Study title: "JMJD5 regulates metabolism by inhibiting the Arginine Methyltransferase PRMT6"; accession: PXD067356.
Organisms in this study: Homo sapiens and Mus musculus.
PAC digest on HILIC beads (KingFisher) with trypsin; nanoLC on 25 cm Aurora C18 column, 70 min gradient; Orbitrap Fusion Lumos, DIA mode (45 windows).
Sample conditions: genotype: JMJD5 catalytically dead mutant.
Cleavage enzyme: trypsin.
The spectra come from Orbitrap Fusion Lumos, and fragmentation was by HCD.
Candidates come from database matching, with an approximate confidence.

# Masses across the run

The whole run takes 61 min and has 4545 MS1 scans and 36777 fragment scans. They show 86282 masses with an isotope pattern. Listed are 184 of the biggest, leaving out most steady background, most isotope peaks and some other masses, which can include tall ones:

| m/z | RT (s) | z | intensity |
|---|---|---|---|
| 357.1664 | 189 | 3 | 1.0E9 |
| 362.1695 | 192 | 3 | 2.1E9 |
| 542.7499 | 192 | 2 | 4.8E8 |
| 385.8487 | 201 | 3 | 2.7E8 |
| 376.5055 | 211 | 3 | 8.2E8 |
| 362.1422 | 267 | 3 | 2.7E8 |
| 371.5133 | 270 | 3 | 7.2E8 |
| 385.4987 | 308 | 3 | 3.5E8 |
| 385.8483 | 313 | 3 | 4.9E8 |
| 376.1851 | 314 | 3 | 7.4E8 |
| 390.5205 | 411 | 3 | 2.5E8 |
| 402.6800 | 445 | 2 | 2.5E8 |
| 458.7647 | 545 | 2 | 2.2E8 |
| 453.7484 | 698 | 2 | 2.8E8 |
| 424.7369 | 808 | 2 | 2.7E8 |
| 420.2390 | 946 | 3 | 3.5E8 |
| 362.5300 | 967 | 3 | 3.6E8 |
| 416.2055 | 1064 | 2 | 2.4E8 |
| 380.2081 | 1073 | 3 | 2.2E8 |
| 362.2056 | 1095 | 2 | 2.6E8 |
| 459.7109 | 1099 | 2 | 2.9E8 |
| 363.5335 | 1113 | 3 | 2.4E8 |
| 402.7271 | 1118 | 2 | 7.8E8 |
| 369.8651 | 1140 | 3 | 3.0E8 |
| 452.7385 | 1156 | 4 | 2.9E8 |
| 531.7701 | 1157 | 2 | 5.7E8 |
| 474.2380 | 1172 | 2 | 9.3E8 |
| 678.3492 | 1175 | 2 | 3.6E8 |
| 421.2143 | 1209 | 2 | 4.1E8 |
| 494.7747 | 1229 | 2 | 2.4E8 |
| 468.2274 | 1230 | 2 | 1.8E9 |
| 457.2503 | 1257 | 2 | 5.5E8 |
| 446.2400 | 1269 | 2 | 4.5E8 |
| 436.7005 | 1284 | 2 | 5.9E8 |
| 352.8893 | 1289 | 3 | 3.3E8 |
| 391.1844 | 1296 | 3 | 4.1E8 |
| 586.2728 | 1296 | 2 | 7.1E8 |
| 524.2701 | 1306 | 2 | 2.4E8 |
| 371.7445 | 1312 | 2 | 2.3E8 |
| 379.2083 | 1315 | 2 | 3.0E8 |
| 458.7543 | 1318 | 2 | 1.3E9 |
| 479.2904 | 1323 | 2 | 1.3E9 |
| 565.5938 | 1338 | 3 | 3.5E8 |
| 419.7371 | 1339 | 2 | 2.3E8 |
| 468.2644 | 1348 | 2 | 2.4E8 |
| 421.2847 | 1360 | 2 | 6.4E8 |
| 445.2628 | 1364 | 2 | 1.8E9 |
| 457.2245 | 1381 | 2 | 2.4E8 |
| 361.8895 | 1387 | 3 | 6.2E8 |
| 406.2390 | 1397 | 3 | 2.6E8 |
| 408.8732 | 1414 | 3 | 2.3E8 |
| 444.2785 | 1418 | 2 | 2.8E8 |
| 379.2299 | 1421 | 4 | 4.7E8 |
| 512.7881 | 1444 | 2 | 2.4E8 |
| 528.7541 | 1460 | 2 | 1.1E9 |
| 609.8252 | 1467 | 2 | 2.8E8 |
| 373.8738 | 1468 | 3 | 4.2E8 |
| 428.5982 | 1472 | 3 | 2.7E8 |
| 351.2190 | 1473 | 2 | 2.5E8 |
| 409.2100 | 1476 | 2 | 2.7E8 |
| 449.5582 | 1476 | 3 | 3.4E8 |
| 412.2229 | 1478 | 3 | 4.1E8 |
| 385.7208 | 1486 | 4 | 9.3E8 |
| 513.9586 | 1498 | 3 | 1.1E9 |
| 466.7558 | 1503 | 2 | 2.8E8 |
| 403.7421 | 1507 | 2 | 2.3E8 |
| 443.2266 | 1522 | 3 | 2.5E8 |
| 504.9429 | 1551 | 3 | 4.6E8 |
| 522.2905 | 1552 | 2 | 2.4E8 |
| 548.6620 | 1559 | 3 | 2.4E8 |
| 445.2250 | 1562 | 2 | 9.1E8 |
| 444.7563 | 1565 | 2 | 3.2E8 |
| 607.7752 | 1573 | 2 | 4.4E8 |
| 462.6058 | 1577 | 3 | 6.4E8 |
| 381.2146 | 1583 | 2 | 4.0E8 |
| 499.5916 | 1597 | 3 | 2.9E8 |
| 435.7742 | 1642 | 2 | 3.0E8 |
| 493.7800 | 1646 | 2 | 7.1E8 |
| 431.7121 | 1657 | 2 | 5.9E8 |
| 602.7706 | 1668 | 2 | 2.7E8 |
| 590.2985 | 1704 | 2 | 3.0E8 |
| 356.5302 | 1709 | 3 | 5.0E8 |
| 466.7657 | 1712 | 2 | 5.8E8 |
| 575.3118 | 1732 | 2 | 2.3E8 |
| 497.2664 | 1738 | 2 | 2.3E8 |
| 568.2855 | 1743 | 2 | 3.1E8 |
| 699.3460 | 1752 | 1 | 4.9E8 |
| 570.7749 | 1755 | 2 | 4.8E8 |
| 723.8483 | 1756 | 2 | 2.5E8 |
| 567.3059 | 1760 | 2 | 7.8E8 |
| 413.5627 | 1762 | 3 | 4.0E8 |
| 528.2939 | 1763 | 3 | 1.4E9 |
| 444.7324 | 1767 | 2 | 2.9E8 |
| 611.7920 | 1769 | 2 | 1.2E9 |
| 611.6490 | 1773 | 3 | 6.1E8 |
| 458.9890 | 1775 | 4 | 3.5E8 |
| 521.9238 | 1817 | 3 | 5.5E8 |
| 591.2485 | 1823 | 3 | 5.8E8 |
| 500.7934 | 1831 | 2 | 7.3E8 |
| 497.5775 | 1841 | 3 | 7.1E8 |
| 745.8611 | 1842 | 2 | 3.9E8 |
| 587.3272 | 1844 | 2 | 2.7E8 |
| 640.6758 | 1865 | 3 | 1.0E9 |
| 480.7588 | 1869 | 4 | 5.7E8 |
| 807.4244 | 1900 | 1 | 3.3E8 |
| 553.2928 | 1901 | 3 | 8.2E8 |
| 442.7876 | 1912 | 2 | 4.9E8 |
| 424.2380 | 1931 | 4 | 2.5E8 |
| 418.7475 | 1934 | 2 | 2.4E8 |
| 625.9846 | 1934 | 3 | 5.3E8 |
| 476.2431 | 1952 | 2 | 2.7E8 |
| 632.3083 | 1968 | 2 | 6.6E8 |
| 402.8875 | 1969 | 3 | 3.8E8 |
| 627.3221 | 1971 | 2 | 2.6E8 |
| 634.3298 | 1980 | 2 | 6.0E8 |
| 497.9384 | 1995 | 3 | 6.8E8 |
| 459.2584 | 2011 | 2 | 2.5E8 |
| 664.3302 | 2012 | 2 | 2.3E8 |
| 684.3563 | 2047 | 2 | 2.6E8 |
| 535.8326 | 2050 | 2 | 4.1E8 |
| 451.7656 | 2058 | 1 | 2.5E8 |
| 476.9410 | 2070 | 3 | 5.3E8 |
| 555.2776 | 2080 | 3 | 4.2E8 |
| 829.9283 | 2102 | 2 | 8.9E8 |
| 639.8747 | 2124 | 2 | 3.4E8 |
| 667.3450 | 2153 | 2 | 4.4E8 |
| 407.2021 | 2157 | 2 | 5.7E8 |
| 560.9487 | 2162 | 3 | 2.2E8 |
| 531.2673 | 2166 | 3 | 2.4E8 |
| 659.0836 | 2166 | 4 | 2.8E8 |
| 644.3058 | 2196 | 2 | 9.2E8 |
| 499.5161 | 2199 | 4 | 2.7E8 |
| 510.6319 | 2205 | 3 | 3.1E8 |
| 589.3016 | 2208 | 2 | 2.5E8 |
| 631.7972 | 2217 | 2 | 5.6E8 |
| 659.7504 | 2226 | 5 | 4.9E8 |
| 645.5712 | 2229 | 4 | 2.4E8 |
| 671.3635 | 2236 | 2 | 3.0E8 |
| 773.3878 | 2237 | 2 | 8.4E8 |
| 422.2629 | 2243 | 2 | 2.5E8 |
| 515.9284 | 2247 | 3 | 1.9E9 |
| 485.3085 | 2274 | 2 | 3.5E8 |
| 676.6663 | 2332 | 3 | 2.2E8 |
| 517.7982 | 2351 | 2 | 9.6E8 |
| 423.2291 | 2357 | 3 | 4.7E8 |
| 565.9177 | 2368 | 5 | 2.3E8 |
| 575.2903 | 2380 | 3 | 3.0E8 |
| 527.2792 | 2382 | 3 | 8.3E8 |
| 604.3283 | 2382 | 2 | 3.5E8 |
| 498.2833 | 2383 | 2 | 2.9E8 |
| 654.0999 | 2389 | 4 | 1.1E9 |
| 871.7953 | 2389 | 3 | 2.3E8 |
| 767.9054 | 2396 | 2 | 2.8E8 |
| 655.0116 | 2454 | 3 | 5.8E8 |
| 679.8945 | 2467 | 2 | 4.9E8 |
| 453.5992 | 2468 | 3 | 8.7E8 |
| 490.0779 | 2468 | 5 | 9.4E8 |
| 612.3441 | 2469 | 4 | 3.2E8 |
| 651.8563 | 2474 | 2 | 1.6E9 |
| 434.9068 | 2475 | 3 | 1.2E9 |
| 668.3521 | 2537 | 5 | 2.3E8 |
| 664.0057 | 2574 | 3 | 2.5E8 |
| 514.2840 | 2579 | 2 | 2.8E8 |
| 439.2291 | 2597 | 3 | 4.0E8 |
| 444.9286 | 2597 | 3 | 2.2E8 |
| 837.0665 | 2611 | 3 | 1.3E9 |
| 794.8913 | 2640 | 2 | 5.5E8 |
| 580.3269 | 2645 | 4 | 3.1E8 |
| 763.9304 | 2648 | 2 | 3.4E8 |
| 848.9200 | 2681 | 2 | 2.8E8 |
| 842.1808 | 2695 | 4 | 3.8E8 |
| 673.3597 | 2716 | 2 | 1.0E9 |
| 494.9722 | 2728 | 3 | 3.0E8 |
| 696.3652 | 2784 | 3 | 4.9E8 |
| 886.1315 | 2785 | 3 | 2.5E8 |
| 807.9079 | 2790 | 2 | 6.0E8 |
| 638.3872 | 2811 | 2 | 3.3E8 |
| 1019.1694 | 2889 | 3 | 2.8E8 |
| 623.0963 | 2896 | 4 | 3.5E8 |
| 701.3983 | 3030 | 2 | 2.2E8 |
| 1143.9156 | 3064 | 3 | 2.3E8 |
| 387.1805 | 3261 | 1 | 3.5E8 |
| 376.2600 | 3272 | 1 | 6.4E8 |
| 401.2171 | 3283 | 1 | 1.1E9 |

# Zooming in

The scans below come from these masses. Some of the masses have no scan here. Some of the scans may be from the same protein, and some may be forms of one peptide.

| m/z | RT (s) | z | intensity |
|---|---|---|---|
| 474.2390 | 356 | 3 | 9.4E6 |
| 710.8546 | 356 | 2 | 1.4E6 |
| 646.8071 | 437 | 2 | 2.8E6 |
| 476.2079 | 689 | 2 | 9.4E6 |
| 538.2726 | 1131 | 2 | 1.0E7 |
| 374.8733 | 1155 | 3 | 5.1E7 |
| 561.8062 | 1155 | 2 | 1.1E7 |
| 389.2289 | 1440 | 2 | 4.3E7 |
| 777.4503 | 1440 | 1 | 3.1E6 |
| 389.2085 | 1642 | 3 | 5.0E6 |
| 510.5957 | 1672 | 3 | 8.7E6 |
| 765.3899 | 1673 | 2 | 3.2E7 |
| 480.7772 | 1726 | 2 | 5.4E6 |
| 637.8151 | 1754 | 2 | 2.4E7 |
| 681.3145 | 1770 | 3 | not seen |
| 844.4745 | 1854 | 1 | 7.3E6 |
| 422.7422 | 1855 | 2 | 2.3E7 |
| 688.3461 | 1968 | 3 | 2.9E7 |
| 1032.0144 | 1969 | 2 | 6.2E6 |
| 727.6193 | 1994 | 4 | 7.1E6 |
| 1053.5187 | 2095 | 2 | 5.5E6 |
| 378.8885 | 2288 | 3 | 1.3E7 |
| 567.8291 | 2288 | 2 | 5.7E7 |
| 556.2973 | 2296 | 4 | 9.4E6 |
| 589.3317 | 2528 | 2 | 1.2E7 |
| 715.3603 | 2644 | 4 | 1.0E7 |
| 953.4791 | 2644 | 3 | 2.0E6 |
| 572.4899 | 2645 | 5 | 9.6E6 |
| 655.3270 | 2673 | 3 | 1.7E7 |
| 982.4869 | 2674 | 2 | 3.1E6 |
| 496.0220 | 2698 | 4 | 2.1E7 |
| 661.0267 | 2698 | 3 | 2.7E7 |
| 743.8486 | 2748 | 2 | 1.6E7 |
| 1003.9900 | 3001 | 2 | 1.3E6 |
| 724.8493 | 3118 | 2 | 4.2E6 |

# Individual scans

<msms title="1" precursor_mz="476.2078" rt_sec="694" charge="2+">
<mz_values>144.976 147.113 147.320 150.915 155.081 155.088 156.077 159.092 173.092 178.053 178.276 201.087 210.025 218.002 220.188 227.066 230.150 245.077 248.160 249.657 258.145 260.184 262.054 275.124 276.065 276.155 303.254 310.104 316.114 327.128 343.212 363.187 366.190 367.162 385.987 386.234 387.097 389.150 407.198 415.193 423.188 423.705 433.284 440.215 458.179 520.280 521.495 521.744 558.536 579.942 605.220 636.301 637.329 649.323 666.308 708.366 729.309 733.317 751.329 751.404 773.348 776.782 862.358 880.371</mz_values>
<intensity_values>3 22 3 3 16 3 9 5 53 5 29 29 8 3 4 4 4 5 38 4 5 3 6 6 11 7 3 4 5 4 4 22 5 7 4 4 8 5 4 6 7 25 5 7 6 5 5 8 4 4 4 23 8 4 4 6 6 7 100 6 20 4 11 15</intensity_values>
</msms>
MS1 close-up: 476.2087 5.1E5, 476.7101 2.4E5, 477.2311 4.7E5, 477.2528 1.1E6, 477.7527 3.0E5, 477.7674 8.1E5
Proposed peptide: AEDC(cam)IDTK
Reliability: confident, 99%
Peaks accounted for: 147.11: y1, 248.16: y2, 363.19: y3, 636.30: y5, 751.33: y6, 880.37: y7, 201.09: b2, 316.11: b3, 230.15: y2-H2O, 733.32: y6-H2O, 367.16: y6-H2O 2+, 862.36: y7-H2O, 173.09: a2, 227.07: int ED-H2O, 245.08: int ED, 276.07: int DC(cam), 389.15: int DC(cam)I

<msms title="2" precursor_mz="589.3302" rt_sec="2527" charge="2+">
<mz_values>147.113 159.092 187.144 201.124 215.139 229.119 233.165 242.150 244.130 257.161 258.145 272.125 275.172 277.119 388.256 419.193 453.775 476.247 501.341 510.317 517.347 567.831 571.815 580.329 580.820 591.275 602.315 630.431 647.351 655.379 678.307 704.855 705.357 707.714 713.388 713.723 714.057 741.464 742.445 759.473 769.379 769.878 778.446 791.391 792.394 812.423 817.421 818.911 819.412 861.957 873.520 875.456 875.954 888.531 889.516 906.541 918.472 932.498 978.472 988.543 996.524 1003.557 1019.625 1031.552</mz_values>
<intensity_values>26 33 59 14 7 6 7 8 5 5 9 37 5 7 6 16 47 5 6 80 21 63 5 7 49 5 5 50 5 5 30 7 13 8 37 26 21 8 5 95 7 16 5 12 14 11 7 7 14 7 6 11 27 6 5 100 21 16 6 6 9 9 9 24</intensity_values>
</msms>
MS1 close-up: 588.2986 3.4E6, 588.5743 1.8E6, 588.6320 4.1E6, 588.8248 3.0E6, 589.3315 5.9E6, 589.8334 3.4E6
Proposed peptide: (carb)-DLFEIRTIK
Reliability: likely, 80%
Competing matches: other [unlikely, 20%]
Peaks accounted for: 147.11: y1, 517.35: y4, 630.43: y5, 759.47: y6, 906.54: y7, 453.78: y7 2+, 1019.63: y8, 510.32: y8 2+, 272.13: b2, 419.19: b3, 817.42: b6, 918.47: b7, 1031.55: b8, 741.46: y6-H2O, 742.45: y6-NH3, 888.53: y7-H2O, 889.52: y7-NH3, 244.13: a2, 1003.56: a8, 580.33: precursor-H2O 2+, 580.82: precursor-NH3 2+, 187.14: int TI-CO, 215.14: int TI, 277.12: int FE

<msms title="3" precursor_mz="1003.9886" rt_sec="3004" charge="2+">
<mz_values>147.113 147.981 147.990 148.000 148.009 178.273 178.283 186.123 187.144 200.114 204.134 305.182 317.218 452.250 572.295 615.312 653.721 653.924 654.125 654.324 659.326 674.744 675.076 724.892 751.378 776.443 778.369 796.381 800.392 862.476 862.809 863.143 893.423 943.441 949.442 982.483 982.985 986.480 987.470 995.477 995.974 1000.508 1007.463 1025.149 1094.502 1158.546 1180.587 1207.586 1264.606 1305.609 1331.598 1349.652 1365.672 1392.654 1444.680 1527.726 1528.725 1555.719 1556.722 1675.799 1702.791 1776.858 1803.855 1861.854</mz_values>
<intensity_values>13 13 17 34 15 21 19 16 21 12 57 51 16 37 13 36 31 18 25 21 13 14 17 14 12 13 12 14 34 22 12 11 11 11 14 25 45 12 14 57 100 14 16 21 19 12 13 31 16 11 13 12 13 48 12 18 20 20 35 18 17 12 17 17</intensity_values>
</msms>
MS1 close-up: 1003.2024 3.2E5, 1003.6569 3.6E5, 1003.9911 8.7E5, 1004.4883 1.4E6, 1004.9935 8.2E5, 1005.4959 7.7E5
Proposed peptide: (carb)-RVSWSSFNSLGQYFTGK
Reliability: likely, 65%
Competing matches: other [unlikely, 35%]
Peaks accounted for: 147.11: y1, 204.13: y2, 305.18: y3, 452.25: y4, 615.31: y5, 800.39: y7, 1000.51: y9, 200.11: b1, 572.30: b4, 659.33: b5, 893.42: b7, 1007.46: b8, 1094.50: b9, 1207.59: b10, 1264.61: b11, 1392.65: b12, 1555.72: b13, 778.37: b13 2+, 1702.79: b14, 1803.86: b15, 186.12: y2-H2O, 1527.73: a13, 995.48: precursor-NH3 2+, 995.97: precursor-NH3 2+ isotope, 1528.73: a13 isotope, 1556.72: b13 isotope

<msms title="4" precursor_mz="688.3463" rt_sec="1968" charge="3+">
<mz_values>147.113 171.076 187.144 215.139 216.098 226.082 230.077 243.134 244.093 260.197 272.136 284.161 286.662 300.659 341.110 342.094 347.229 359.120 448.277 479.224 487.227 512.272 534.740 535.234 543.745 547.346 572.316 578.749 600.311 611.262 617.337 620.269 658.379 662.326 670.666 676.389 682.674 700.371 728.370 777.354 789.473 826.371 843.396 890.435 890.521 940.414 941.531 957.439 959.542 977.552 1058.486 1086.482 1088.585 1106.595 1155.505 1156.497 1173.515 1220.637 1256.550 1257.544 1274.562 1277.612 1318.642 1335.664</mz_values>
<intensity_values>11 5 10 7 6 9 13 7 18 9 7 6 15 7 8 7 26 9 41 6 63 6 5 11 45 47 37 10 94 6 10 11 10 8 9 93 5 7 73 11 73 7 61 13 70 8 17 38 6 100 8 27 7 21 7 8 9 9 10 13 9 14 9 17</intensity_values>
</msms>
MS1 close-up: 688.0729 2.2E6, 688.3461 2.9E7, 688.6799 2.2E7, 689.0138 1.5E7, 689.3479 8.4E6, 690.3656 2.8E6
Proposed peptide: DRTNIQDNESTLEVTSLK
Reliability: confident, 98%
Peaks accounted for: 147.11: y1, 260.20: y2, 347.23: y3, 448.28: y4, 547.35: y5, 676.39: y6, 789.47: y7, 890.52: y8, 977.55: y9, 1106.60: y10, 1220.64: y11, 1335.66: y12, 272.14: b2, 487.23: b4, 600.31: b5, 300.66: b5 2+, 728.37: b6, 843.40: b7, 957.44: b8, 479.22: b8 2+, 1086.48: b9, 543.75: b9 2+, 1173.52: b10, 1274.56: b11, 658.38: y6-H2O, 959.54: y9-H2O, 1088.59: y10-H2O, 1318.64: y12-NH3, 826.37: b7-NH3, 940.41: b8-NH3, 534.74: b9-H2O 2+, 535.23: b9-NH3 2+, 1155.51: b10-H2O, 1156.50: b10-NH3, 578.75: b10-NH3 2+, 1256.55: b11-H2O, 1257.54: b11-NH3, 572.32: a5, 700.37: a6, 1058.49: a9, 682.67: precursor-NH3 3+, 187.14: int TL-CO, 215.14: int TL, 216.10: int TN, 230.08: int DN, 243.13: int LE, 244.09: int QD, 341.11: int DNE-H2O, 359.12: int DNE

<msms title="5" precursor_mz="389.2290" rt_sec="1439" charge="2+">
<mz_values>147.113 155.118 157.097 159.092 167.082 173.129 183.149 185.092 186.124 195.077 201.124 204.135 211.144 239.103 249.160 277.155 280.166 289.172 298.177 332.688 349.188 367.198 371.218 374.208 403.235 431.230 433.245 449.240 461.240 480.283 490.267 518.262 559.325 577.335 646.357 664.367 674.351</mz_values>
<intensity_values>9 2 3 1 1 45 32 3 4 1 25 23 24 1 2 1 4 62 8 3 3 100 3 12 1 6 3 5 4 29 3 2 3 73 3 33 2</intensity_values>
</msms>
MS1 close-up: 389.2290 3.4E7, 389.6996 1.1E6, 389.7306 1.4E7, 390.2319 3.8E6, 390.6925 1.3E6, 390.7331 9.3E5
Proposed peptide: ISPIYGK
Reliability: confident, 99%
Peaks accounted for: 147.11: y1, 204.14: y2, 367.20: y3, 480.28: y4, 577.34: y5, 289.17: y5 2+, 664.37: y6, 332.69: y6 2+, 201.12: b2, 298.18: b3, 186.12: y2-H2O, 349.19: y3-H2O, 646.36: y6-H2O, 280.17: b3-H2O, 173.13: a2, 157.10: int SP-CO, 167.08: int SP-H2O, 183.15: int PI-CO, 185.09: int SP, 211.14: int PI, 249.16: int IY-CO, 277.16: int IY, 374.21: int PIY, 431.23: int PIYG, 461.24: int SPIY

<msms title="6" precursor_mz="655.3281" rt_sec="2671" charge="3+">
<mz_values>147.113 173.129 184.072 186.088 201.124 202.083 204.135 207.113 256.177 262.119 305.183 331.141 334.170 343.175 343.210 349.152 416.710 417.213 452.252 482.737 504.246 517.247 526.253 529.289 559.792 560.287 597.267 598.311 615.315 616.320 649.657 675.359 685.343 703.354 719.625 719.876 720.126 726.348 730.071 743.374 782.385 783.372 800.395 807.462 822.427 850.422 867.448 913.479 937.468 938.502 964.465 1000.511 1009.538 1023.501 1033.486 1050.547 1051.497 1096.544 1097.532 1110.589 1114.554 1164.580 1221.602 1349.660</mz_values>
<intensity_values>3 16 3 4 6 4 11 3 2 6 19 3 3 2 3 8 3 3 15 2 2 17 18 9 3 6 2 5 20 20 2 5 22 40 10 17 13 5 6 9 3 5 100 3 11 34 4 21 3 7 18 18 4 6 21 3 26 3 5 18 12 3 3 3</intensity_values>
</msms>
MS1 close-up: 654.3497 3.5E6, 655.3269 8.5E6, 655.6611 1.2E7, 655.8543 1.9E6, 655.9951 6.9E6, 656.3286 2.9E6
Proposed peptide: RVSWSSFNSLGQYFTGK
Reliability: confident, 99%
Peaks accounted for: 147.11: y1, 204.14: y2, 305.18: y3, 452.25: y4, 615.32: y5, 743.37: y6, 800.40: y7, 913.48: y8, 1000.51: y9, 1114.55: y10, 256.18: b2, 343.21: b3, 529.29: b4, 616.32: b5, 703.35: b6, 850.42: b7, 964.47: b8, 482.74: b8 2+, 1051.50: b9, 526.25: b9 2+, 1164.58: b10, 1221.60: b11, 1349.66: b12, 726.35: y6-NH3, 782.39: y7-H2O, 783.37: y7-NH3, 1096.54: y10-H2O, 1097.53: y10-NH3, 598.31: b5-H2O, 685.34: b6-H2O, 343.18: b6-H2O 2+, 416.71: b7-H2O 2+, 1033.49: b9-H2O, 517.25: b9-H2O 2+, 675.36: a6, 822.43: a7, 1023.50: a9, 649.66: precursor-NH3 3+, 184.07: int NS-H2O, 186.09: int GQ, 202.08: int NS, 262.12: int FN, 331.14: int SFN-H2O, 349.15: int SFN
Probably mixed in: TVTAMDVVYALK (2+, m/z 655.85): 201.12: b2, 504.25: b5, 807.46: y7, 938.50: y8, 1009.54: y9, 1110.59: y10

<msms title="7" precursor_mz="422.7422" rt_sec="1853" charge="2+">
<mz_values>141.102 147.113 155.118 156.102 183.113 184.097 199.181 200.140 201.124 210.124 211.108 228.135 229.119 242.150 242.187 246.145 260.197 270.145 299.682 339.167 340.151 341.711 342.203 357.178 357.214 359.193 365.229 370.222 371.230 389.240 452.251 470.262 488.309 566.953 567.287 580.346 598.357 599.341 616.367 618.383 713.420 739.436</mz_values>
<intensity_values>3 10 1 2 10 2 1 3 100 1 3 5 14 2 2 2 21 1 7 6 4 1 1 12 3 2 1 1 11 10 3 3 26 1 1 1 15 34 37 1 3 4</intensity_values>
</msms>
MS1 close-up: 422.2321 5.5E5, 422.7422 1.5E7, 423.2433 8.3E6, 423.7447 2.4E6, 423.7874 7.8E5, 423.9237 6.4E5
Proposed peptide: DLQVELK
Reliability: confident, 99%
Peaks accounted for: 147.11: y1, 260.20: y2, 389.24: y3, 488.31: y4, 616.37: y5, 365.23: y6 2+, 229.12: b2, 357.18: b3, 242.19: y2-H2O, 371.23: y3-H2O, 598.36: y5-H2O, 599.34: y5-NH3, 299.68: y5-H2O 2+, 211.11: b2-H2O, 339.17: b3-H2O, 340.15: b3-NH3, 201.12: a2, 200.14: int QV-CO, 228.14: int QV, 242.15: int LQ, 342.20: int VEL, 470.26: int LQVE

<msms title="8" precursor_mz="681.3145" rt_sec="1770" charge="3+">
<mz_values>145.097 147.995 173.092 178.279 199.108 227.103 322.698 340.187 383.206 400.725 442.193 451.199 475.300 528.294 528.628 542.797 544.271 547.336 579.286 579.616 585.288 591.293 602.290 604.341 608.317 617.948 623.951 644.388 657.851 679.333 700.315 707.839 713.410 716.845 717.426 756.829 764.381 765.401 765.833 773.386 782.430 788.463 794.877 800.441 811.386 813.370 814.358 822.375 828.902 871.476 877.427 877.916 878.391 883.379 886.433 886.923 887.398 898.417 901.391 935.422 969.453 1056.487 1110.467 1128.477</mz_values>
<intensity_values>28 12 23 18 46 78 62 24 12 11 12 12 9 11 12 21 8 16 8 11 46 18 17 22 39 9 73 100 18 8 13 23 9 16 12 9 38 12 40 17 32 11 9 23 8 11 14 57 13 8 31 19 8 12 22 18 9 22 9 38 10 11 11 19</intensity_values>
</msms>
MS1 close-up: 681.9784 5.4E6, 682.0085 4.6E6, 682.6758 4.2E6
Proposed peptide: ATPELGSSENSASS(ph)PPRFK
Reliability: confident, 98%
Peaks accounted for: 547.34: y4, 644.39: y5, 322.70: y5 2+, 811.39: y6, 898.42: y7, 969.45: y8, 1056.49: y9, 765.83: y14 2+, 822.38: y15 2+, 935.42: y17 2+, 623.95: y17 3+, 173.09: b2, 713.41: y6-H3PO4, 800.44: y7-H3PO4, 400.73: y7-H3PO4 2+, 871.48: y8-H3PO4, 716.85: y14-H3PO4 2+, 756.83: y14-H2O 2+, 773.39: y15-H3PO4 2+, 813.37: y15-H2O 2+, 878.39: y16-NH3 2+, 886.43: y17-H3PO4 2+, 145.10: a2, 340.19: int PEL

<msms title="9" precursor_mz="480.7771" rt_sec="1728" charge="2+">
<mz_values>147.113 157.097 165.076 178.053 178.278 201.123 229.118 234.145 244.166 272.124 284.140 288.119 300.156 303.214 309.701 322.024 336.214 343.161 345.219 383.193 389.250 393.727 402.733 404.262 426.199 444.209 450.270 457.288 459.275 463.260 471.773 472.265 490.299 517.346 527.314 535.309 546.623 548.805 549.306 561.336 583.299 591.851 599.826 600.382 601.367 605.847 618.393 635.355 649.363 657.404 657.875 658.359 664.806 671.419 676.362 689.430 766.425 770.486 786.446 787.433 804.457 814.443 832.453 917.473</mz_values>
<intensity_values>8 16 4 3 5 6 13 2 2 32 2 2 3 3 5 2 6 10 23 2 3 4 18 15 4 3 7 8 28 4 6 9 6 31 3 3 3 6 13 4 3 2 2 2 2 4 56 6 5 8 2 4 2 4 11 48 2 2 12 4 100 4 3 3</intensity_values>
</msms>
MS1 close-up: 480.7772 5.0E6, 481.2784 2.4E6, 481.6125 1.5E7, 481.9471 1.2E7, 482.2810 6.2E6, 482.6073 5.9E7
Proposed peptide: (carb)-IDATLTRK
Reliability: probable, 90%
Peaks accounted for: 147.11: y1, 303.21: y2, 404.26: y3, 517.35: y4, 618.39: y5, 309.70: y5 2+, 689.43: y6, 345.22: y6 2+, 804.46: y7, 402.73: y7 2+, 157.10: b1, 272.12: b2, 343.16: b3, 444.21: b4, 814.44: b7, 600.38: y5-H2O, 601.37: y5-NH3, 671.42: y6-H2O, 336.21: y6-H2O 2+, 786.45: y7-H2O, 787.43: y7-NH3, 393.73: y7-H2O 2+, 426.20: b4-H2O, 471.77: precursor-H2O 2+, 472.27: precursor-NH3 2+, 288.12: int DAT

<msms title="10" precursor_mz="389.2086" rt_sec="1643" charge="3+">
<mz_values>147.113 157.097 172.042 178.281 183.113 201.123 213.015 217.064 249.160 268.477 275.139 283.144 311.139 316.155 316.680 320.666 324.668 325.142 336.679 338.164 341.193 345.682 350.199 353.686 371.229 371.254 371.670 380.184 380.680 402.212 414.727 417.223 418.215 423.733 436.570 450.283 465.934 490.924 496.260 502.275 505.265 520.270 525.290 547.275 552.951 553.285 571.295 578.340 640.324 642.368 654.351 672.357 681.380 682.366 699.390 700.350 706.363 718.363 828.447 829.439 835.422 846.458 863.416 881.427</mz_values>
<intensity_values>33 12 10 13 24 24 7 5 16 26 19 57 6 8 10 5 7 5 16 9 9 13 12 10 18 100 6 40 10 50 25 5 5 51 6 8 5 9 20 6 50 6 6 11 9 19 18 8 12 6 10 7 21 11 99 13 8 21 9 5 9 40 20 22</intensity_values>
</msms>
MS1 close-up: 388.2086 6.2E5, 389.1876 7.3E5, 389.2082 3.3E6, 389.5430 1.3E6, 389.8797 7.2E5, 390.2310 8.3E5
Proposed peptide: (carb)-IYFGTRTHK
Reliability: probable, 85%
Competing matches: other [unlikely, 15%]
Peaks accounted for: 147.11: y1, 642.37: y5, 699.39: y6, 350.20: y6 2+, 846.46: y7, 423.73: y7 2+, 505.27: y8 2+, 157.10: b1, 681.38: y6-H2O, 682.37: y6-NH3, 341.19: y6-H2O 2+, 828.45: y7-H2O, 829.44: y7-NH3, 414.73: y7-H2O 2+, 496.26: y8-H2O 2+

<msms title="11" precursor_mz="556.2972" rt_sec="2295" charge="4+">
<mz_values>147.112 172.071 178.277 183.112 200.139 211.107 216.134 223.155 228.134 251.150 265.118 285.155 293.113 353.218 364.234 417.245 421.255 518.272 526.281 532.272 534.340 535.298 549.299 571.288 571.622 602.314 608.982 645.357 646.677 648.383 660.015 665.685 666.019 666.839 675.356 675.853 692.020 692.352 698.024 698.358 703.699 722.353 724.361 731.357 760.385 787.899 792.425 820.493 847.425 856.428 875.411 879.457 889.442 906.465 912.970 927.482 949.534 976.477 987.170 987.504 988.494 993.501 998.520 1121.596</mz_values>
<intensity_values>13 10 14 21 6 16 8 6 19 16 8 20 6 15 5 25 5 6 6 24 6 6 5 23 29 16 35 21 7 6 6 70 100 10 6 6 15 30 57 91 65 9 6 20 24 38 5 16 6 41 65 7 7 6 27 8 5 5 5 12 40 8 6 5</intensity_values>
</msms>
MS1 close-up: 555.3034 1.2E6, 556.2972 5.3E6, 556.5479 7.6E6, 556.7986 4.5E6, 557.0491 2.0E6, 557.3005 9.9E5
Proposed peptide: LNGILHIEESKIDDIDGNVK
Reliability: confident, 99%
Peaks accounted for: 147.11: y1, 417.25: y4, 532.27: y5, 645.36: y6, 760.39: y7, 875.41: y8, 988.49: y9, 602.31: y11 2+, 666.84: y12 2+, 731.36: y13 2+, 787.90: y14 2+, 856.43: y15 2+, 571.29: y15 3+, 912.97: y16 2+, 608.98: y16 3+, 646.68: y17 3+, 665.69: y18 3+, 703.70: y19 3+, 228.13: b2, 285.16: b3, 648.38: b6, 722.35: y13-H2O 2+, 847.43: y15-H2O 2+, 211.11: b2-NH3, 200.14: a2, 172.07: int NG, 216.13: int SK, 223.16: int LH-CO, 251.15: int LH, 364.23: int ILH, 421.26: int GILH, 571.62: y15 3+ isotope, 666.02: y18 3+ isotope

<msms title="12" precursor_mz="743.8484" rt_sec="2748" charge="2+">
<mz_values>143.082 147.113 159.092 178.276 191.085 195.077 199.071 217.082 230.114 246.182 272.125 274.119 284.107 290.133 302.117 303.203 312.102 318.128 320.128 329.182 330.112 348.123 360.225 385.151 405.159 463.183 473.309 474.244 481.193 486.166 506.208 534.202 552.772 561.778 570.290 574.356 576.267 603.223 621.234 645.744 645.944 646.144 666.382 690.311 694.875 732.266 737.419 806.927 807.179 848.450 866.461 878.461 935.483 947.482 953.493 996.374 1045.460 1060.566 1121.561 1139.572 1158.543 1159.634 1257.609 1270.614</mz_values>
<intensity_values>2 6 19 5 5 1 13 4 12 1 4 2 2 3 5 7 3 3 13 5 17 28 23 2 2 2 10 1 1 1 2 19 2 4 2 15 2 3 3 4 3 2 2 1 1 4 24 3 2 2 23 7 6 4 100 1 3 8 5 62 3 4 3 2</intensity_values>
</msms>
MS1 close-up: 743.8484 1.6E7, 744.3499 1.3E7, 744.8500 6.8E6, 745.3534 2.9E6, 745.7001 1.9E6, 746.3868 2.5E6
Proposed peptide: (ac)-SSMWSEYTIGGVK
Reliability: confident, 99%
Peaks accounted for: 147.11: y1, 246.18: y2, 303.20: y3, 360.23: y4, 473.31: y5, 574.36: y6, 737.42: y7, 866.46: y8, 953.49: y9, 1139.57: y10, 570.29: y10 2+, 1270.61: y11, 217.08: b2, 348.12: b3, 534.20: b4, 621.23: b5, 848.45: y8-H2O, 935.48: y9-H2O, 1121.56: y10-H2O, 561.78: y10-NH3 2+, 199.07: b2-H2O, 330.11: b3-H2O, 603.22: b5-H2O, 732.27: b6-H2O, 996.37: b8-H2O, 320.13: a3, 506.21: a4, 274.12: int WS, 290.13: int MW-CO, 318.13: int MW, 329.18: int TIGG, 405.16: int SMW, 481.19: int SEYT, 159.09: imm. W

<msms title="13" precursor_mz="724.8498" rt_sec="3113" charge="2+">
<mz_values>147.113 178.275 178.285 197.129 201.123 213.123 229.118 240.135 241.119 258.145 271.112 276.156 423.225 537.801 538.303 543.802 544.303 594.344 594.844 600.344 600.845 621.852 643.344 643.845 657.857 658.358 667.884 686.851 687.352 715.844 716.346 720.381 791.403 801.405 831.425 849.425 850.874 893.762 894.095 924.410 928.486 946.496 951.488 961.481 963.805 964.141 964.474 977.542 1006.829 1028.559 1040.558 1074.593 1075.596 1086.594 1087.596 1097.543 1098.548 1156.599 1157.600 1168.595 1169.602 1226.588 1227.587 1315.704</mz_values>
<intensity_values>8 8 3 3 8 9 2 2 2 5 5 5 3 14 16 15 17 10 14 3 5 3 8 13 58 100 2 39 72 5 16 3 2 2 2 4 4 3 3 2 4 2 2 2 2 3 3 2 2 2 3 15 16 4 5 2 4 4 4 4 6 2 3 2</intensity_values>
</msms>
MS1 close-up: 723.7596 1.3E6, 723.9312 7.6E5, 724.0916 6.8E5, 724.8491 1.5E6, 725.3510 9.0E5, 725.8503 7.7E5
Proposed peptide: not identified

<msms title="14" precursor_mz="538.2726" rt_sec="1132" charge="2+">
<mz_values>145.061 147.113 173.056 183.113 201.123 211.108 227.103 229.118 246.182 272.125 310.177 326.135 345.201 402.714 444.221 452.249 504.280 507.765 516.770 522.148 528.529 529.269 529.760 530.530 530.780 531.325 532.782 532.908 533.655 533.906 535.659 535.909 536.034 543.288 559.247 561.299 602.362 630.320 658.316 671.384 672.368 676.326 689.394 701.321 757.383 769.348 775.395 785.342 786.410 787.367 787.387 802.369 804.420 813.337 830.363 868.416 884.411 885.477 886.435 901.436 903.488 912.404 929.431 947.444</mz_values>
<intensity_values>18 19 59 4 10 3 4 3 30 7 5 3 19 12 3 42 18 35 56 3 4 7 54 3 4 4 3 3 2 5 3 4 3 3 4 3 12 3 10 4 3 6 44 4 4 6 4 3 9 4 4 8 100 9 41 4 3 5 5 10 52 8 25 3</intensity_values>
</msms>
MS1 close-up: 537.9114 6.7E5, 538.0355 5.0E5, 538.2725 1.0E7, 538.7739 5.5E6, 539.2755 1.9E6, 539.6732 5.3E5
Proposed peptide: (carb)-EVDSAREVK
Reliability: probable, 90%
Peaks accounted for: 147.11: y1, 246.18: y2, 531.33: y4, 602.36: y5, 689.39: y6, 345.20: y6 2+, 804.42: y7, 402.71: y7 2+, 903.49: y8, 452.25: y8 2+, 173.06: b1, 272.13: b2, 701.32: b6, 830.36: b7, 929.43: b8, 671.38: y6-H2O, 672.37: y6-NH3, 786.41: y7-H2O, 787.39: y7-NH3, 885.48: y8-H2O, 813.34: b7-NH3, 912.40: b8-NH3, 145.06: a1, 802.37: a7, 901.44: a8, 529.27: precursor-H2O 2+, 529.76: precursor-NH3 2+, 201.12: int EV-CO, 211.11: int EV-H2O, 229.12: int EV, 444.22: int SARE

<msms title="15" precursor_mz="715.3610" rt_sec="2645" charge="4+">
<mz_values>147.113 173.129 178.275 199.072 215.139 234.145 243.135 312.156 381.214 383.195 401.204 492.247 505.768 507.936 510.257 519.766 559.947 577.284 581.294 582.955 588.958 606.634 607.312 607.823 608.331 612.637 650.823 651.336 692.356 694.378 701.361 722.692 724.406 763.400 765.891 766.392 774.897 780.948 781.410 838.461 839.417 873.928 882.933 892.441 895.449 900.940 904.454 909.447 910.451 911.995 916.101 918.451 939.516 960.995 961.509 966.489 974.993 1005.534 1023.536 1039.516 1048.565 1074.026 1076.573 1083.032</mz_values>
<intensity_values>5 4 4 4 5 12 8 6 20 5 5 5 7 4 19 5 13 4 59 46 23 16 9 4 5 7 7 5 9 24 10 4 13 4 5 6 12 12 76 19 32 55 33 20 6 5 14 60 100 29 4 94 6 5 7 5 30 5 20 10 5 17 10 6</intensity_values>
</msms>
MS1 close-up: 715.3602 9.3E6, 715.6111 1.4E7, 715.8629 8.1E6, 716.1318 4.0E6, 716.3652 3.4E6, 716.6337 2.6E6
Proposed peptide: WVRQQIQHHSTFESALESLAEFSK
Reliability: confident, 99%
Peaks accounted for: 147.11: y1, 234.15: y2, 381.21: y3, 510.26: y4, 581.29: y5, 694.38: y6, 781.41: y7, 910.45: y8, 1023.54: y9, 939.52: b7, 1076.57: b8, 701.36: b11 2+, 774.90: b12 2+, 839.42: b13 2+, 559.95: b13 3+, 882.93: b14 2+, 588.96: b14 3+, 918.45: b15 2+, 612.64: b15 3+, 974.99: b16 2+, 1039.52: b17 2+, 1083.03: b18 2+, 492.25: y4-H2O, 763.40: y7-H2O, 892.44: y8-H2O, 1005.53: y9-H2O, 692.36: b11-H2O 2+, 765.89: b12-H2O 2+, 873.93: b14-H2O 2+, 909.45: b15-H2O 2+, 966.49: b16-NH3 2+, 1074.03: b18-H2O 2+, 215.14: int LE-CO, 243.14: int LE, 401.20: int ESAL, 766.39: b12-H2O 2+ isotope

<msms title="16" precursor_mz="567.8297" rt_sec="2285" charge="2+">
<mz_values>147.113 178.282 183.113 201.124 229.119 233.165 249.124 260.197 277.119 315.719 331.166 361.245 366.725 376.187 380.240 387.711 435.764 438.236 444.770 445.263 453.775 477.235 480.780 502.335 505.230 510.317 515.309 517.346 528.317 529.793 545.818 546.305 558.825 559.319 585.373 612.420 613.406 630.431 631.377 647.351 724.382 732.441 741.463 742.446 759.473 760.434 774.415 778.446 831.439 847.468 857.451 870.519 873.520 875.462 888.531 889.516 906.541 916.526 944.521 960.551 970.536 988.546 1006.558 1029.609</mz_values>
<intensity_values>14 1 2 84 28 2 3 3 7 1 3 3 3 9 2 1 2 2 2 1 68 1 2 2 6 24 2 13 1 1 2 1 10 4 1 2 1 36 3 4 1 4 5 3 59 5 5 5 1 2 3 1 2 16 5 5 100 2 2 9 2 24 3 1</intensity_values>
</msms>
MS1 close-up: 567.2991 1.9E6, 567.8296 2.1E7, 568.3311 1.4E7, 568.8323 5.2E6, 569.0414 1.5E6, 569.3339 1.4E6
Proposed peptide: DLFEIRTIK
Reliability: confident, 99%
Peaks accounted for: 147.11: y1, 260.20: y2, 361.25: y3, 517.35: y4, 630.43: y5, 315.72: y5 2+, 759.47: y6, 380.24: y6 2+, 906.54: y7, 453.78: y7 2+, 510.32: y8 2+, 229.12: b2, 376.19: b3, 505.23: b4, 774.42: b6, 387.71: b6 2+, 875.46: b7, 438.24: b7 2+, 988.55: b8, 612.42: y5-H2O, 613.41: y5-NH3, 741.46: y6-H2O, 742.45: y6-NH3, 888.53: y7-H2O, 889.52: y7-NH3, 444.77: y7-H2O 2+, 445.26: y7-NH3 2+, 857.45: b7-H2O, 970.54: b8-H2O, 201.12: a2, 477.24: a4, 847.47: a7, 960.55: a8, 558.83: precursor-H2O 2+, 559.32: precursor-NH3 2+, 249.12: int FE-CO, 277.12: int FE, 546.31: int FEIR

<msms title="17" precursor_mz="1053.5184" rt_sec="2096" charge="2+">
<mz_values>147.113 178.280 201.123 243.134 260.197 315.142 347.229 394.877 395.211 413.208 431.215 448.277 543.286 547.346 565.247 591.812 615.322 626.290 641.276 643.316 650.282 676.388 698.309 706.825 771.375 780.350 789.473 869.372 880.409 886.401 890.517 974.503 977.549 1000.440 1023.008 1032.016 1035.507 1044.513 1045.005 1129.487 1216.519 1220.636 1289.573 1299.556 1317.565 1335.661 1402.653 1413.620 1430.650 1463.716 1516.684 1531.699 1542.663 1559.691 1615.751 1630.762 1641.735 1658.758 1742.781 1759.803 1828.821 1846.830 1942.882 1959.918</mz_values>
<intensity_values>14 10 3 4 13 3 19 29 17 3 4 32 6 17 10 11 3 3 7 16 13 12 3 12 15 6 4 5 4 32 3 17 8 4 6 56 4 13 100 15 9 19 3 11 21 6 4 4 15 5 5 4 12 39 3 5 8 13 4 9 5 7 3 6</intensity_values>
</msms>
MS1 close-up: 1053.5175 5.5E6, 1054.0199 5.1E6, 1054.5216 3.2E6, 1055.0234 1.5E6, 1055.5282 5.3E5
Compared with scan 4, this peptide measures about 43.01 Da heavier. The peaks in common include scan 4's y4, y5, y6, y7, y8, y9, y11 and y12. Moved by the same mass: scan 4's b2 to 315.14, b5 to 643.32, b6 to 771.38, b7 to 886.40, b8 to 1000.44.
Proposed peptide: (carb)-DRTNIQDNESTLEVTSLK
Reliability: possible, 50%
Competing matches: other [possible, 50%]
Peaks accounted for: 147.11: y1, 260.20: y2, 347.23: y3, 448.28: y4, 547.35: y5, 676.39: y6, 789.47: y7, 890.52: y8, 977.55: y9, 1220.64: y11, 1335.66: y12, 1463.72: y13, 974.50: y17 2+, 315.14: b2, 643.32: b5, 771.38: b6, 886.40: b7, 1000.44: b8, 1129.49: b9, 565.25: b9 2+, 1216.52: b10, 1317.57: b11, 1430.65: b12, 1559.69: b13, 780.35: b13 2+, 1658.76: b14, 1759.80: b15, 880.41: b15 2+, 1846.83: b16, 1959.92: b17, 626.29: b5-NH3, 869.37: b7-NH3, 1299.56: b11-H2O, 650.28: b11-H2O 2+, 1413.62: b12-NH3, 706.83: b12-H2O 2+, 1542.66: b13-NH3, 1641.74: b14-NH3, 1742.78: b15-NH3, 1828.82: b16-H2O, 1942.88: b17-NH3, 615.32: a5, 1289.57: a11, 1402.65: a12, 1531.70: a13, 1630.76: a14, 1044.51: precursor-H2O 2+, 1045.01: precursor-NH3 2+, 201.12: int VT, 243.13: int LE, 431.22: int ESTL

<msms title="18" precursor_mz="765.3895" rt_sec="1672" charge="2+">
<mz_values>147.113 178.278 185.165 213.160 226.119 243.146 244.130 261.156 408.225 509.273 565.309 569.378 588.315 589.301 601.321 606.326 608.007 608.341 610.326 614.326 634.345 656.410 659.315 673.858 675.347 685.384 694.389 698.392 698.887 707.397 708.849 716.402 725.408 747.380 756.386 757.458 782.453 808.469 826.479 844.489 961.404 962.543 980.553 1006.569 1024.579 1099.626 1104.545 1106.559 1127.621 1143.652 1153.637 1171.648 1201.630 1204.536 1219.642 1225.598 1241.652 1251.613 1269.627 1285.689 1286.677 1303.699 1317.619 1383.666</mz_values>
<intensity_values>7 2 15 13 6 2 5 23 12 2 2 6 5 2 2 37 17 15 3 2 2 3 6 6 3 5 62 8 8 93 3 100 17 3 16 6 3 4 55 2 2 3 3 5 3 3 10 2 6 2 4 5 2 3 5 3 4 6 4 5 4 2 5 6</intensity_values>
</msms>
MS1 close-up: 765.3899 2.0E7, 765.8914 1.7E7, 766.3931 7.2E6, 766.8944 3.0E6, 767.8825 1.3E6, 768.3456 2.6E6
Proposed peptide: IVISRSTS(ph)PTFNK
Reliability: confident, 99%
Peaks accounted for: 147.11: y1, 261.16: y2, 408.23: y3, 509.27: y4, 606.33: y5, 961.40: y8, 1204.54: y10, 1317.62: y11, 659.32: y11 2+, 708.85: y12 2+, 213.16: b2, 569.38: b5, 656.41: b6, 757.46: b7, 1269.63: b11, 1383.67: b12, 243.15: y2-H2O, 244.13: y2-NH3, 588.32: y5-H2O, 589.30: y5-NH3, 675.35: y6-H3PO4, 1106.56: y10-H3PO4, 1219.64: y11-H3PO4, 610.33: y11-H3PO4 2+, 826.48: b8-H3PO4, 1024.58: b10-H3PO4, 1104.55: b10-H2O, 1171.65: b11-H3PO4, 1251.61: b11-H2O, 1285.69: b12-H3PO4, 185.17: a2, 716.40: precursor-H3PO4 2+, 756.39: precursor-H2O 2+

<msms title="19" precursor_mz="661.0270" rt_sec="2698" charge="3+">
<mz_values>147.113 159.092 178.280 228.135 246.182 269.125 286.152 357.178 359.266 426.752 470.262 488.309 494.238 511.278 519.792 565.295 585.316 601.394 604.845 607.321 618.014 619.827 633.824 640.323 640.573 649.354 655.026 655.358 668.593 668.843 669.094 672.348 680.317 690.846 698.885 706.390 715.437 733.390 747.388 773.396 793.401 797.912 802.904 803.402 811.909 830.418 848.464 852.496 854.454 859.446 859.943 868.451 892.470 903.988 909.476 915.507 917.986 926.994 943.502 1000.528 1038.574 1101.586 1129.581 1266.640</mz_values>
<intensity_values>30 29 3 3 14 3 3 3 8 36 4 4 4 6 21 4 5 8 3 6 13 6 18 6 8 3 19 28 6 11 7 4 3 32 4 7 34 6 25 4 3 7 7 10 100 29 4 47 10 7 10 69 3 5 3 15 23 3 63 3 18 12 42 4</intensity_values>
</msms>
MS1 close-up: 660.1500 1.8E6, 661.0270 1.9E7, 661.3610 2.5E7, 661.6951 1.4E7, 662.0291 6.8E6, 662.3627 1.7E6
Proposed peptide: ERWLSTGLWHNLELVK
Reliability: confident, 98%
Peaks accounted for: 147.11: y1, 246.18: y2, 359.27: y3, 488.31: y4, 601.39: y5, 715.44: y6, 852.50: y7, 426.75: y7 2+, 1038.57: y8, 519.79: y8 2+, 604.85: y10 2+, 698.89: y12 2+, 848.46: y14 2+, 618.01: y15 3+, 286.15: b2, 585.32: b4, 672.35: b5, 773.40: b6, 830.42: b7, 943.50: b8, 1129.58: b9, 565.30: b9 2+, 1266.64: b10, 633.82: b10 2+, 690.85: b11 2+, 747.39: b12 2+, 811.91: b13 2+, 868.45: b14 2+, 917.99: b15 2+, 511.28: y8-NH3 2+, 269.13: b2-NH3, 802.90: b13-H2O 2+, 803.40: b13-NH3 2+, 859.45: b14-H2O 2+, 859.94: b14-NH3 2+, 909.48: b15-NH3 2+, 915.51: a8, 1101.59: a9, 655.03: precursor-H2O 3+, 228.14: int NL, 357.18: int NLE, 470.26: int NLEL, 494.24: int HNLE, 159.09: imm. W, 655.36: precursor-H2O 3+ isotope

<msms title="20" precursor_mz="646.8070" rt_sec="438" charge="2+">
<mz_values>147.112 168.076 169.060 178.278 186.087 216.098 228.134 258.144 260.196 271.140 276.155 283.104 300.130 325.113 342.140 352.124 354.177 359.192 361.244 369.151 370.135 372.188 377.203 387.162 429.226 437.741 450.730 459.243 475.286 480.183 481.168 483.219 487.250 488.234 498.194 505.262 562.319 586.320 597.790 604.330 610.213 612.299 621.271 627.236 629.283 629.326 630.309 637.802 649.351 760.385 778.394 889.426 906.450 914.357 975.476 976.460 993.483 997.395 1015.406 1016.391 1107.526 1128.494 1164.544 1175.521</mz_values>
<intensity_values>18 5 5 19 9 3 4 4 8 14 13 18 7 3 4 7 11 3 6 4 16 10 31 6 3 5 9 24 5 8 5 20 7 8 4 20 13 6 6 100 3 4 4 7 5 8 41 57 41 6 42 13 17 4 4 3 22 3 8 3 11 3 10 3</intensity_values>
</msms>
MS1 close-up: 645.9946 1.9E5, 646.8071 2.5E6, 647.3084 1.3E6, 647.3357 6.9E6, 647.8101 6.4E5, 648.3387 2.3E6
Proposed peptide: QGNSQESSNTIK
Reliability: confident, 99%
Peaks accounted for: 147.11: y1, 260.20: y2, 361.24: y3, 475.29: y4, 562.32: y5, 649.35: y6, 778.39: y7, 906.45: y8, 993.48: y9, 1107.53: y10, 1164.54: y11, 186.09: b2, 300.13: b3, 387.16: b4, 760.39: y7-H2O, 889.43: y8-NH3, 975.48: y9-H2O, 976.46: y9-NH3, 168.08: b2-H2O, 169.06: b2-NH3, 283.10: b3-NH3, 369.15: b4-H2O, 370.14: b4-NH3, 498.19: b5-NH3, 627.24: b6-NH3, 914.36: b9-H2O, 1015.41: b10-H2O, 1016.39: b10-NH3, 1128.49: b11-H2O, 637.80: precursor-H2O 2+, 216.10: int SQ

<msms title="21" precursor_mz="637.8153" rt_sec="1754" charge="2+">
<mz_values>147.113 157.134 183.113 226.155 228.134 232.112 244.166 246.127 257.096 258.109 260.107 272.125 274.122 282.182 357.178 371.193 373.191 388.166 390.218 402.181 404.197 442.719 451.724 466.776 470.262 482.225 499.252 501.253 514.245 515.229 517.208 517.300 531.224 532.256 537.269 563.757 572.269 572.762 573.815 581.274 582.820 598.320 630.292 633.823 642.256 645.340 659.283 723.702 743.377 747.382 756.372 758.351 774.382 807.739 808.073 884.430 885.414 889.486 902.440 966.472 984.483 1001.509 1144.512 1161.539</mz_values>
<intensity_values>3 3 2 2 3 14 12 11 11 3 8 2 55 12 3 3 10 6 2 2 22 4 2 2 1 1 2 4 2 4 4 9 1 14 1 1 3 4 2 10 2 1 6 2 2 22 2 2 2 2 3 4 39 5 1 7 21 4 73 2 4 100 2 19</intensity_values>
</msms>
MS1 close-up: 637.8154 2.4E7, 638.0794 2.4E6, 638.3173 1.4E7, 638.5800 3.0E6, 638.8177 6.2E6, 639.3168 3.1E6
Proposed peptide: IC(cam)VQELQC(cam)PK
Reliability: confident, 99%
Peaks accounted for: 147.11: y1, 244.17: y2, 404.20: y3, 532.26: y4, 645.34: y5, 774.38: y6, 902.44: y7, 451.72: y7 2+, 1001.51: y8, 1161.54: y9, 581.27: y9 2+, 274.12: b2, 373.19: b3, 501.25: b4, 630.29: b5, 743.38: b6, 226.16: y2-H2O, 514.25: y4-H2O, 515.23: y4-NH3, 756.37: y6-H2O, 884.43: y7-H2O, 885.41: y7-NH3, 442.72: y7-H2O 2+, 984.48: y8-NH3, 1144.51: y9-NH3, 572.27: y9-H2O 2+, 572.76: y9-NH3 2+, 246.13: a2, 228.13: int VQ, 232.11: int C(cam)V-CO, 258.11: int QE, 260.11: int C(cam)V, 357.18: int VQE, 371.19: int QEL, 388.17: int C(cam)VQ, 402.18: int LQC(cam), 470.26: int VQEL, 499.25: int QELQ, 517.21: int C(cam)VQE, 531.22: int ELQC(cam)

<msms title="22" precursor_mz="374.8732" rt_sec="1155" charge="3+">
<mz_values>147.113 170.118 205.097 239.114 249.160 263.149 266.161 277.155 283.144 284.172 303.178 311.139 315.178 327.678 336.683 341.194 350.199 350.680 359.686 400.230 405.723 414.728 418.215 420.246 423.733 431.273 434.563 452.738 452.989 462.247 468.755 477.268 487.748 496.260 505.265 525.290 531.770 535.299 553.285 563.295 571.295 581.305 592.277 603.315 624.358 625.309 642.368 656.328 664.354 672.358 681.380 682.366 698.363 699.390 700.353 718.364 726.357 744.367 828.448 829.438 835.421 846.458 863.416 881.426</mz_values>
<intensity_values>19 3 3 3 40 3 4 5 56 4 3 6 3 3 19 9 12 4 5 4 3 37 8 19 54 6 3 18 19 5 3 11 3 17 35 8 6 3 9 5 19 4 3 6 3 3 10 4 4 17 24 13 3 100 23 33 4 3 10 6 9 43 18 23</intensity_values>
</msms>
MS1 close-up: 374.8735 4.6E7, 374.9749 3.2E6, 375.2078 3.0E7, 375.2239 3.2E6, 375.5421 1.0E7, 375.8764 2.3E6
Compared with scan 10, the neutral mass is about 43.01 Da lighter. Recurring here: scan 10's y1, y5, y6, y6 2+, y7, y7 2+ and y8 2+.
Proposed peptide: IYFGTRTHK
Reliability: confident, 99%
Peaks accounted for: 147.11: y1, 284.17: y2, 642.37: y5, 699.39: y6, 350.20: y6 2+, 846.46: y7, 423.73: y7 2+, 505.27: y8 2+, 277.16: b2, 266.16: y2-H2O, 624.36: y5-H2O, 681.38: y6-H2O, 682.37: y6-NH3, 341.19: y6-H2O 2+, 828.45: y7-H2O, 829.44: y7-NH3, 414.73: y7-H2O 2+, 496.26: y8-H2O 2+, 249.16: a2, 205.10: int FG, 239.11: int TH, 283.14: int YF-CO, 311.14: int YF, 315.18: int GTR, 462.25: int FGTR

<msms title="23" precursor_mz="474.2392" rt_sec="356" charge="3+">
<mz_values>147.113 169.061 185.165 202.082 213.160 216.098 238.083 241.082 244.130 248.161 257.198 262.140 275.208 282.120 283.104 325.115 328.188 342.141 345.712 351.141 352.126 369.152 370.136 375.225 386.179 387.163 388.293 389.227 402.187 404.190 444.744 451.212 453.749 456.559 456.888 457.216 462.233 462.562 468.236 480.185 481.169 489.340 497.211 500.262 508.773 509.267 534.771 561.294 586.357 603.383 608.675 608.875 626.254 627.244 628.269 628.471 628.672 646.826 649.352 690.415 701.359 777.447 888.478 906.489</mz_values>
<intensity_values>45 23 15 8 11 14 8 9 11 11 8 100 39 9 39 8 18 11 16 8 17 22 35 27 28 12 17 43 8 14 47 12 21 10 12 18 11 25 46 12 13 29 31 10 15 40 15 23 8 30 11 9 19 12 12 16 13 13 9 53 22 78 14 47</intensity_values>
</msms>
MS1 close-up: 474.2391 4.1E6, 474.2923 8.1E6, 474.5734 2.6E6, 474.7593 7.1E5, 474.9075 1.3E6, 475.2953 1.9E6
Compared with scan 20, this peptide measures about 128.10 Da heavier. The peaks in common include scan 20's b4 and y1. Shifted by that mass: scan 20's y2 to 388.29 (y3 here), y3 to 489.34 (y4 here), y4 to 603.38 (y5 here), y5 to 690.42 (y6 here), y6 to 777.45 (y7 here).
Proposed peptide: QGNSQESSNTIKK
Reliability: confident, 99%
Peaks accounted for: 147.11: y1, 275.21: y2, 388.29: y3, 489.34: y4, 603.38: y5, 690.42: y6, 345.71: y6 2+, 777.45: y7, 389.23: y7 2+, 906.49: y8, 453.75: y8 2+, 561.29: y10 2+, 646.83: y12 2+, 387.16: b4, 257.20: y2-H2O, 586.36: y5-NH3, 888.48: y8-H2O, 444.74: y8-H2O 2+, 508.77: y9-H2O 2+, 509.27: y9-NH3 2+, 169.06: b2-NH3, 282.12: b3-H2O, 283.10: b3-NH3, 369.15: b4-H2O, 370.14: b4-NH3, 497.21: b5-H2O, 626.25: b6-H2O, 627.24: b6-NH3, 468.24: precursor-H2O 3+, 202.08: int NS, 216.10: int SQ

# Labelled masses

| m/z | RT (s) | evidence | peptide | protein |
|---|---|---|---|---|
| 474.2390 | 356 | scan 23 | QGNSQESSNTIKK | BRIP1 |
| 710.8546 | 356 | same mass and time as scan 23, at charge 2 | QGNSQESSNTIKK | BRIP1 |
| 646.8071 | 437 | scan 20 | QGNSQESSNTIK | BRIP1 |
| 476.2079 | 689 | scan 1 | AEDC(cam)IDTK | BRIP1 |
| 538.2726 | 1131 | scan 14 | (carb)-EVDSAREVK | BRIP1 |
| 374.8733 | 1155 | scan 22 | IYFGTRTHK | BRIP1 |
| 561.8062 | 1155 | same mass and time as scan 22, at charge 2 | IYFGTRTHK | BRIP1 |
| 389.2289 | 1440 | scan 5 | ISPIYGK | BRIP1 |
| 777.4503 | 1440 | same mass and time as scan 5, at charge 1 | ISPIYGK | BRIP1 |
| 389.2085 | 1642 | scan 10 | (carb)-IYFGTRTHK | BRIP1 |
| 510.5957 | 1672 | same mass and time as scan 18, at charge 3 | IVISRSTS(ph)PTFNK | BRIP1 |
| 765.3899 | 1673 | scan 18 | IVISRSTS(ph)PTFNK | BRIP1 |
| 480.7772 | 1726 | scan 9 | (carb)-IDATLTRK | BRIP1 |
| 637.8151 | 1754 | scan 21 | IC(cam)VQELQC(cam)PK | BRIP1 |
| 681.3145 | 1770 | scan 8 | ATPELGSSENSASS(ph)PPRFK | BRIP1 |
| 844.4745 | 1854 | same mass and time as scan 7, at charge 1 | DLQVELK | BRIP1 |
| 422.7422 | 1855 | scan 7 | DLQVELK | BRIP1 |
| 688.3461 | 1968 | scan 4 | DRTNIQDNESTLEVTSLK | BRIP1 |
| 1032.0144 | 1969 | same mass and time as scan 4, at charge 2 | DRTNIQDNESTLEVTSLK | BRIP1 |
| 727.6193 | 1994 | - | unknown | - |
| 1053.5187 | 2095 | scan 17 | (carb)-DRTNIQDNESTLEVTSLK (uncertain) | BRIP1, if the peptide is right |
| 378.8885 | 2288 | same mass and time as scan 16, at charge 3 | DLFEIRTIK | BRIP1 |
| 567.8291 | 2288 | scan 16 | DLFEIRTIK | BRIP1 |
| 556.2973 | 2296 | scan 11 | LNGILHIEESKIDDIDGNVK | BRIP1 |
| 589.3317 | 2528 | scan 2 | (carb)-DLFEIRTIK (uncertain) | BRIP1, if the peptide is right |
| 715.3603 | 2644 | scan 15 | WVRQQIQHHSTFESALESLAEFSK | BRIP1 |
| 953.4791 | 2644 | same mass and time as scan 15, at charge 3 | WVRQQIQHHSTFESALESLAEFSK | BRIP1 |
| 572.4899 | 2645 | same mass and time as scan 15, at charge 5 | WVRQQIQHHSTFESALESLAEFSK | BRIP1 |
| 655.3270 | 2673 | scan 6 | RVSWSSFNSLGQYFTGK | BRIP1 |
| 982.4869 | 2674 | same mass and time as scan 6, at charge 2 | RVSWSSFNSLGQYFTGK | BRIP1 |
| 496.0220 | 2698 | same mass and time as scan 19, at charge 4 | ERWLSTGLWHNLELVK | BRIP1 |
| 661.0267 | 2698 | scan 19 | ERWLSTGLWHNLELVK | BRIP1 |
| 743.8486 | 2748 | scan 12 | (ac)-SSMWSEYTIGGVK | BRIP1 |
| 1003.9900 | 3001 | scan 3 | (carb)-RVSWSSFNSLGQYFTGK (uncertain) | BRIP1, if the peptide is right |
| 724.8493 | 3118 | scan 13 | unknown | - |

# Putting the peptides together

- Scans 1, 4, 5, 6, 7, 8, 9, 10, 11, 12, 14, 15, 16, 18, 19, 20, 21, 22 and 23: 18 peptides of Fanconi anemia group J protein (BRIP1, Q9BX63). These scans cover residues 2-14, 223-235, 246-254, 504-510, 706-721, 791-797, 863-886, 898-915, 941-950, 983-995, 999-1015, 1019-1037, 1079-1086 and 1169-1214 of its 1249 residues. Scans 2, 3 and 17 may belong here too.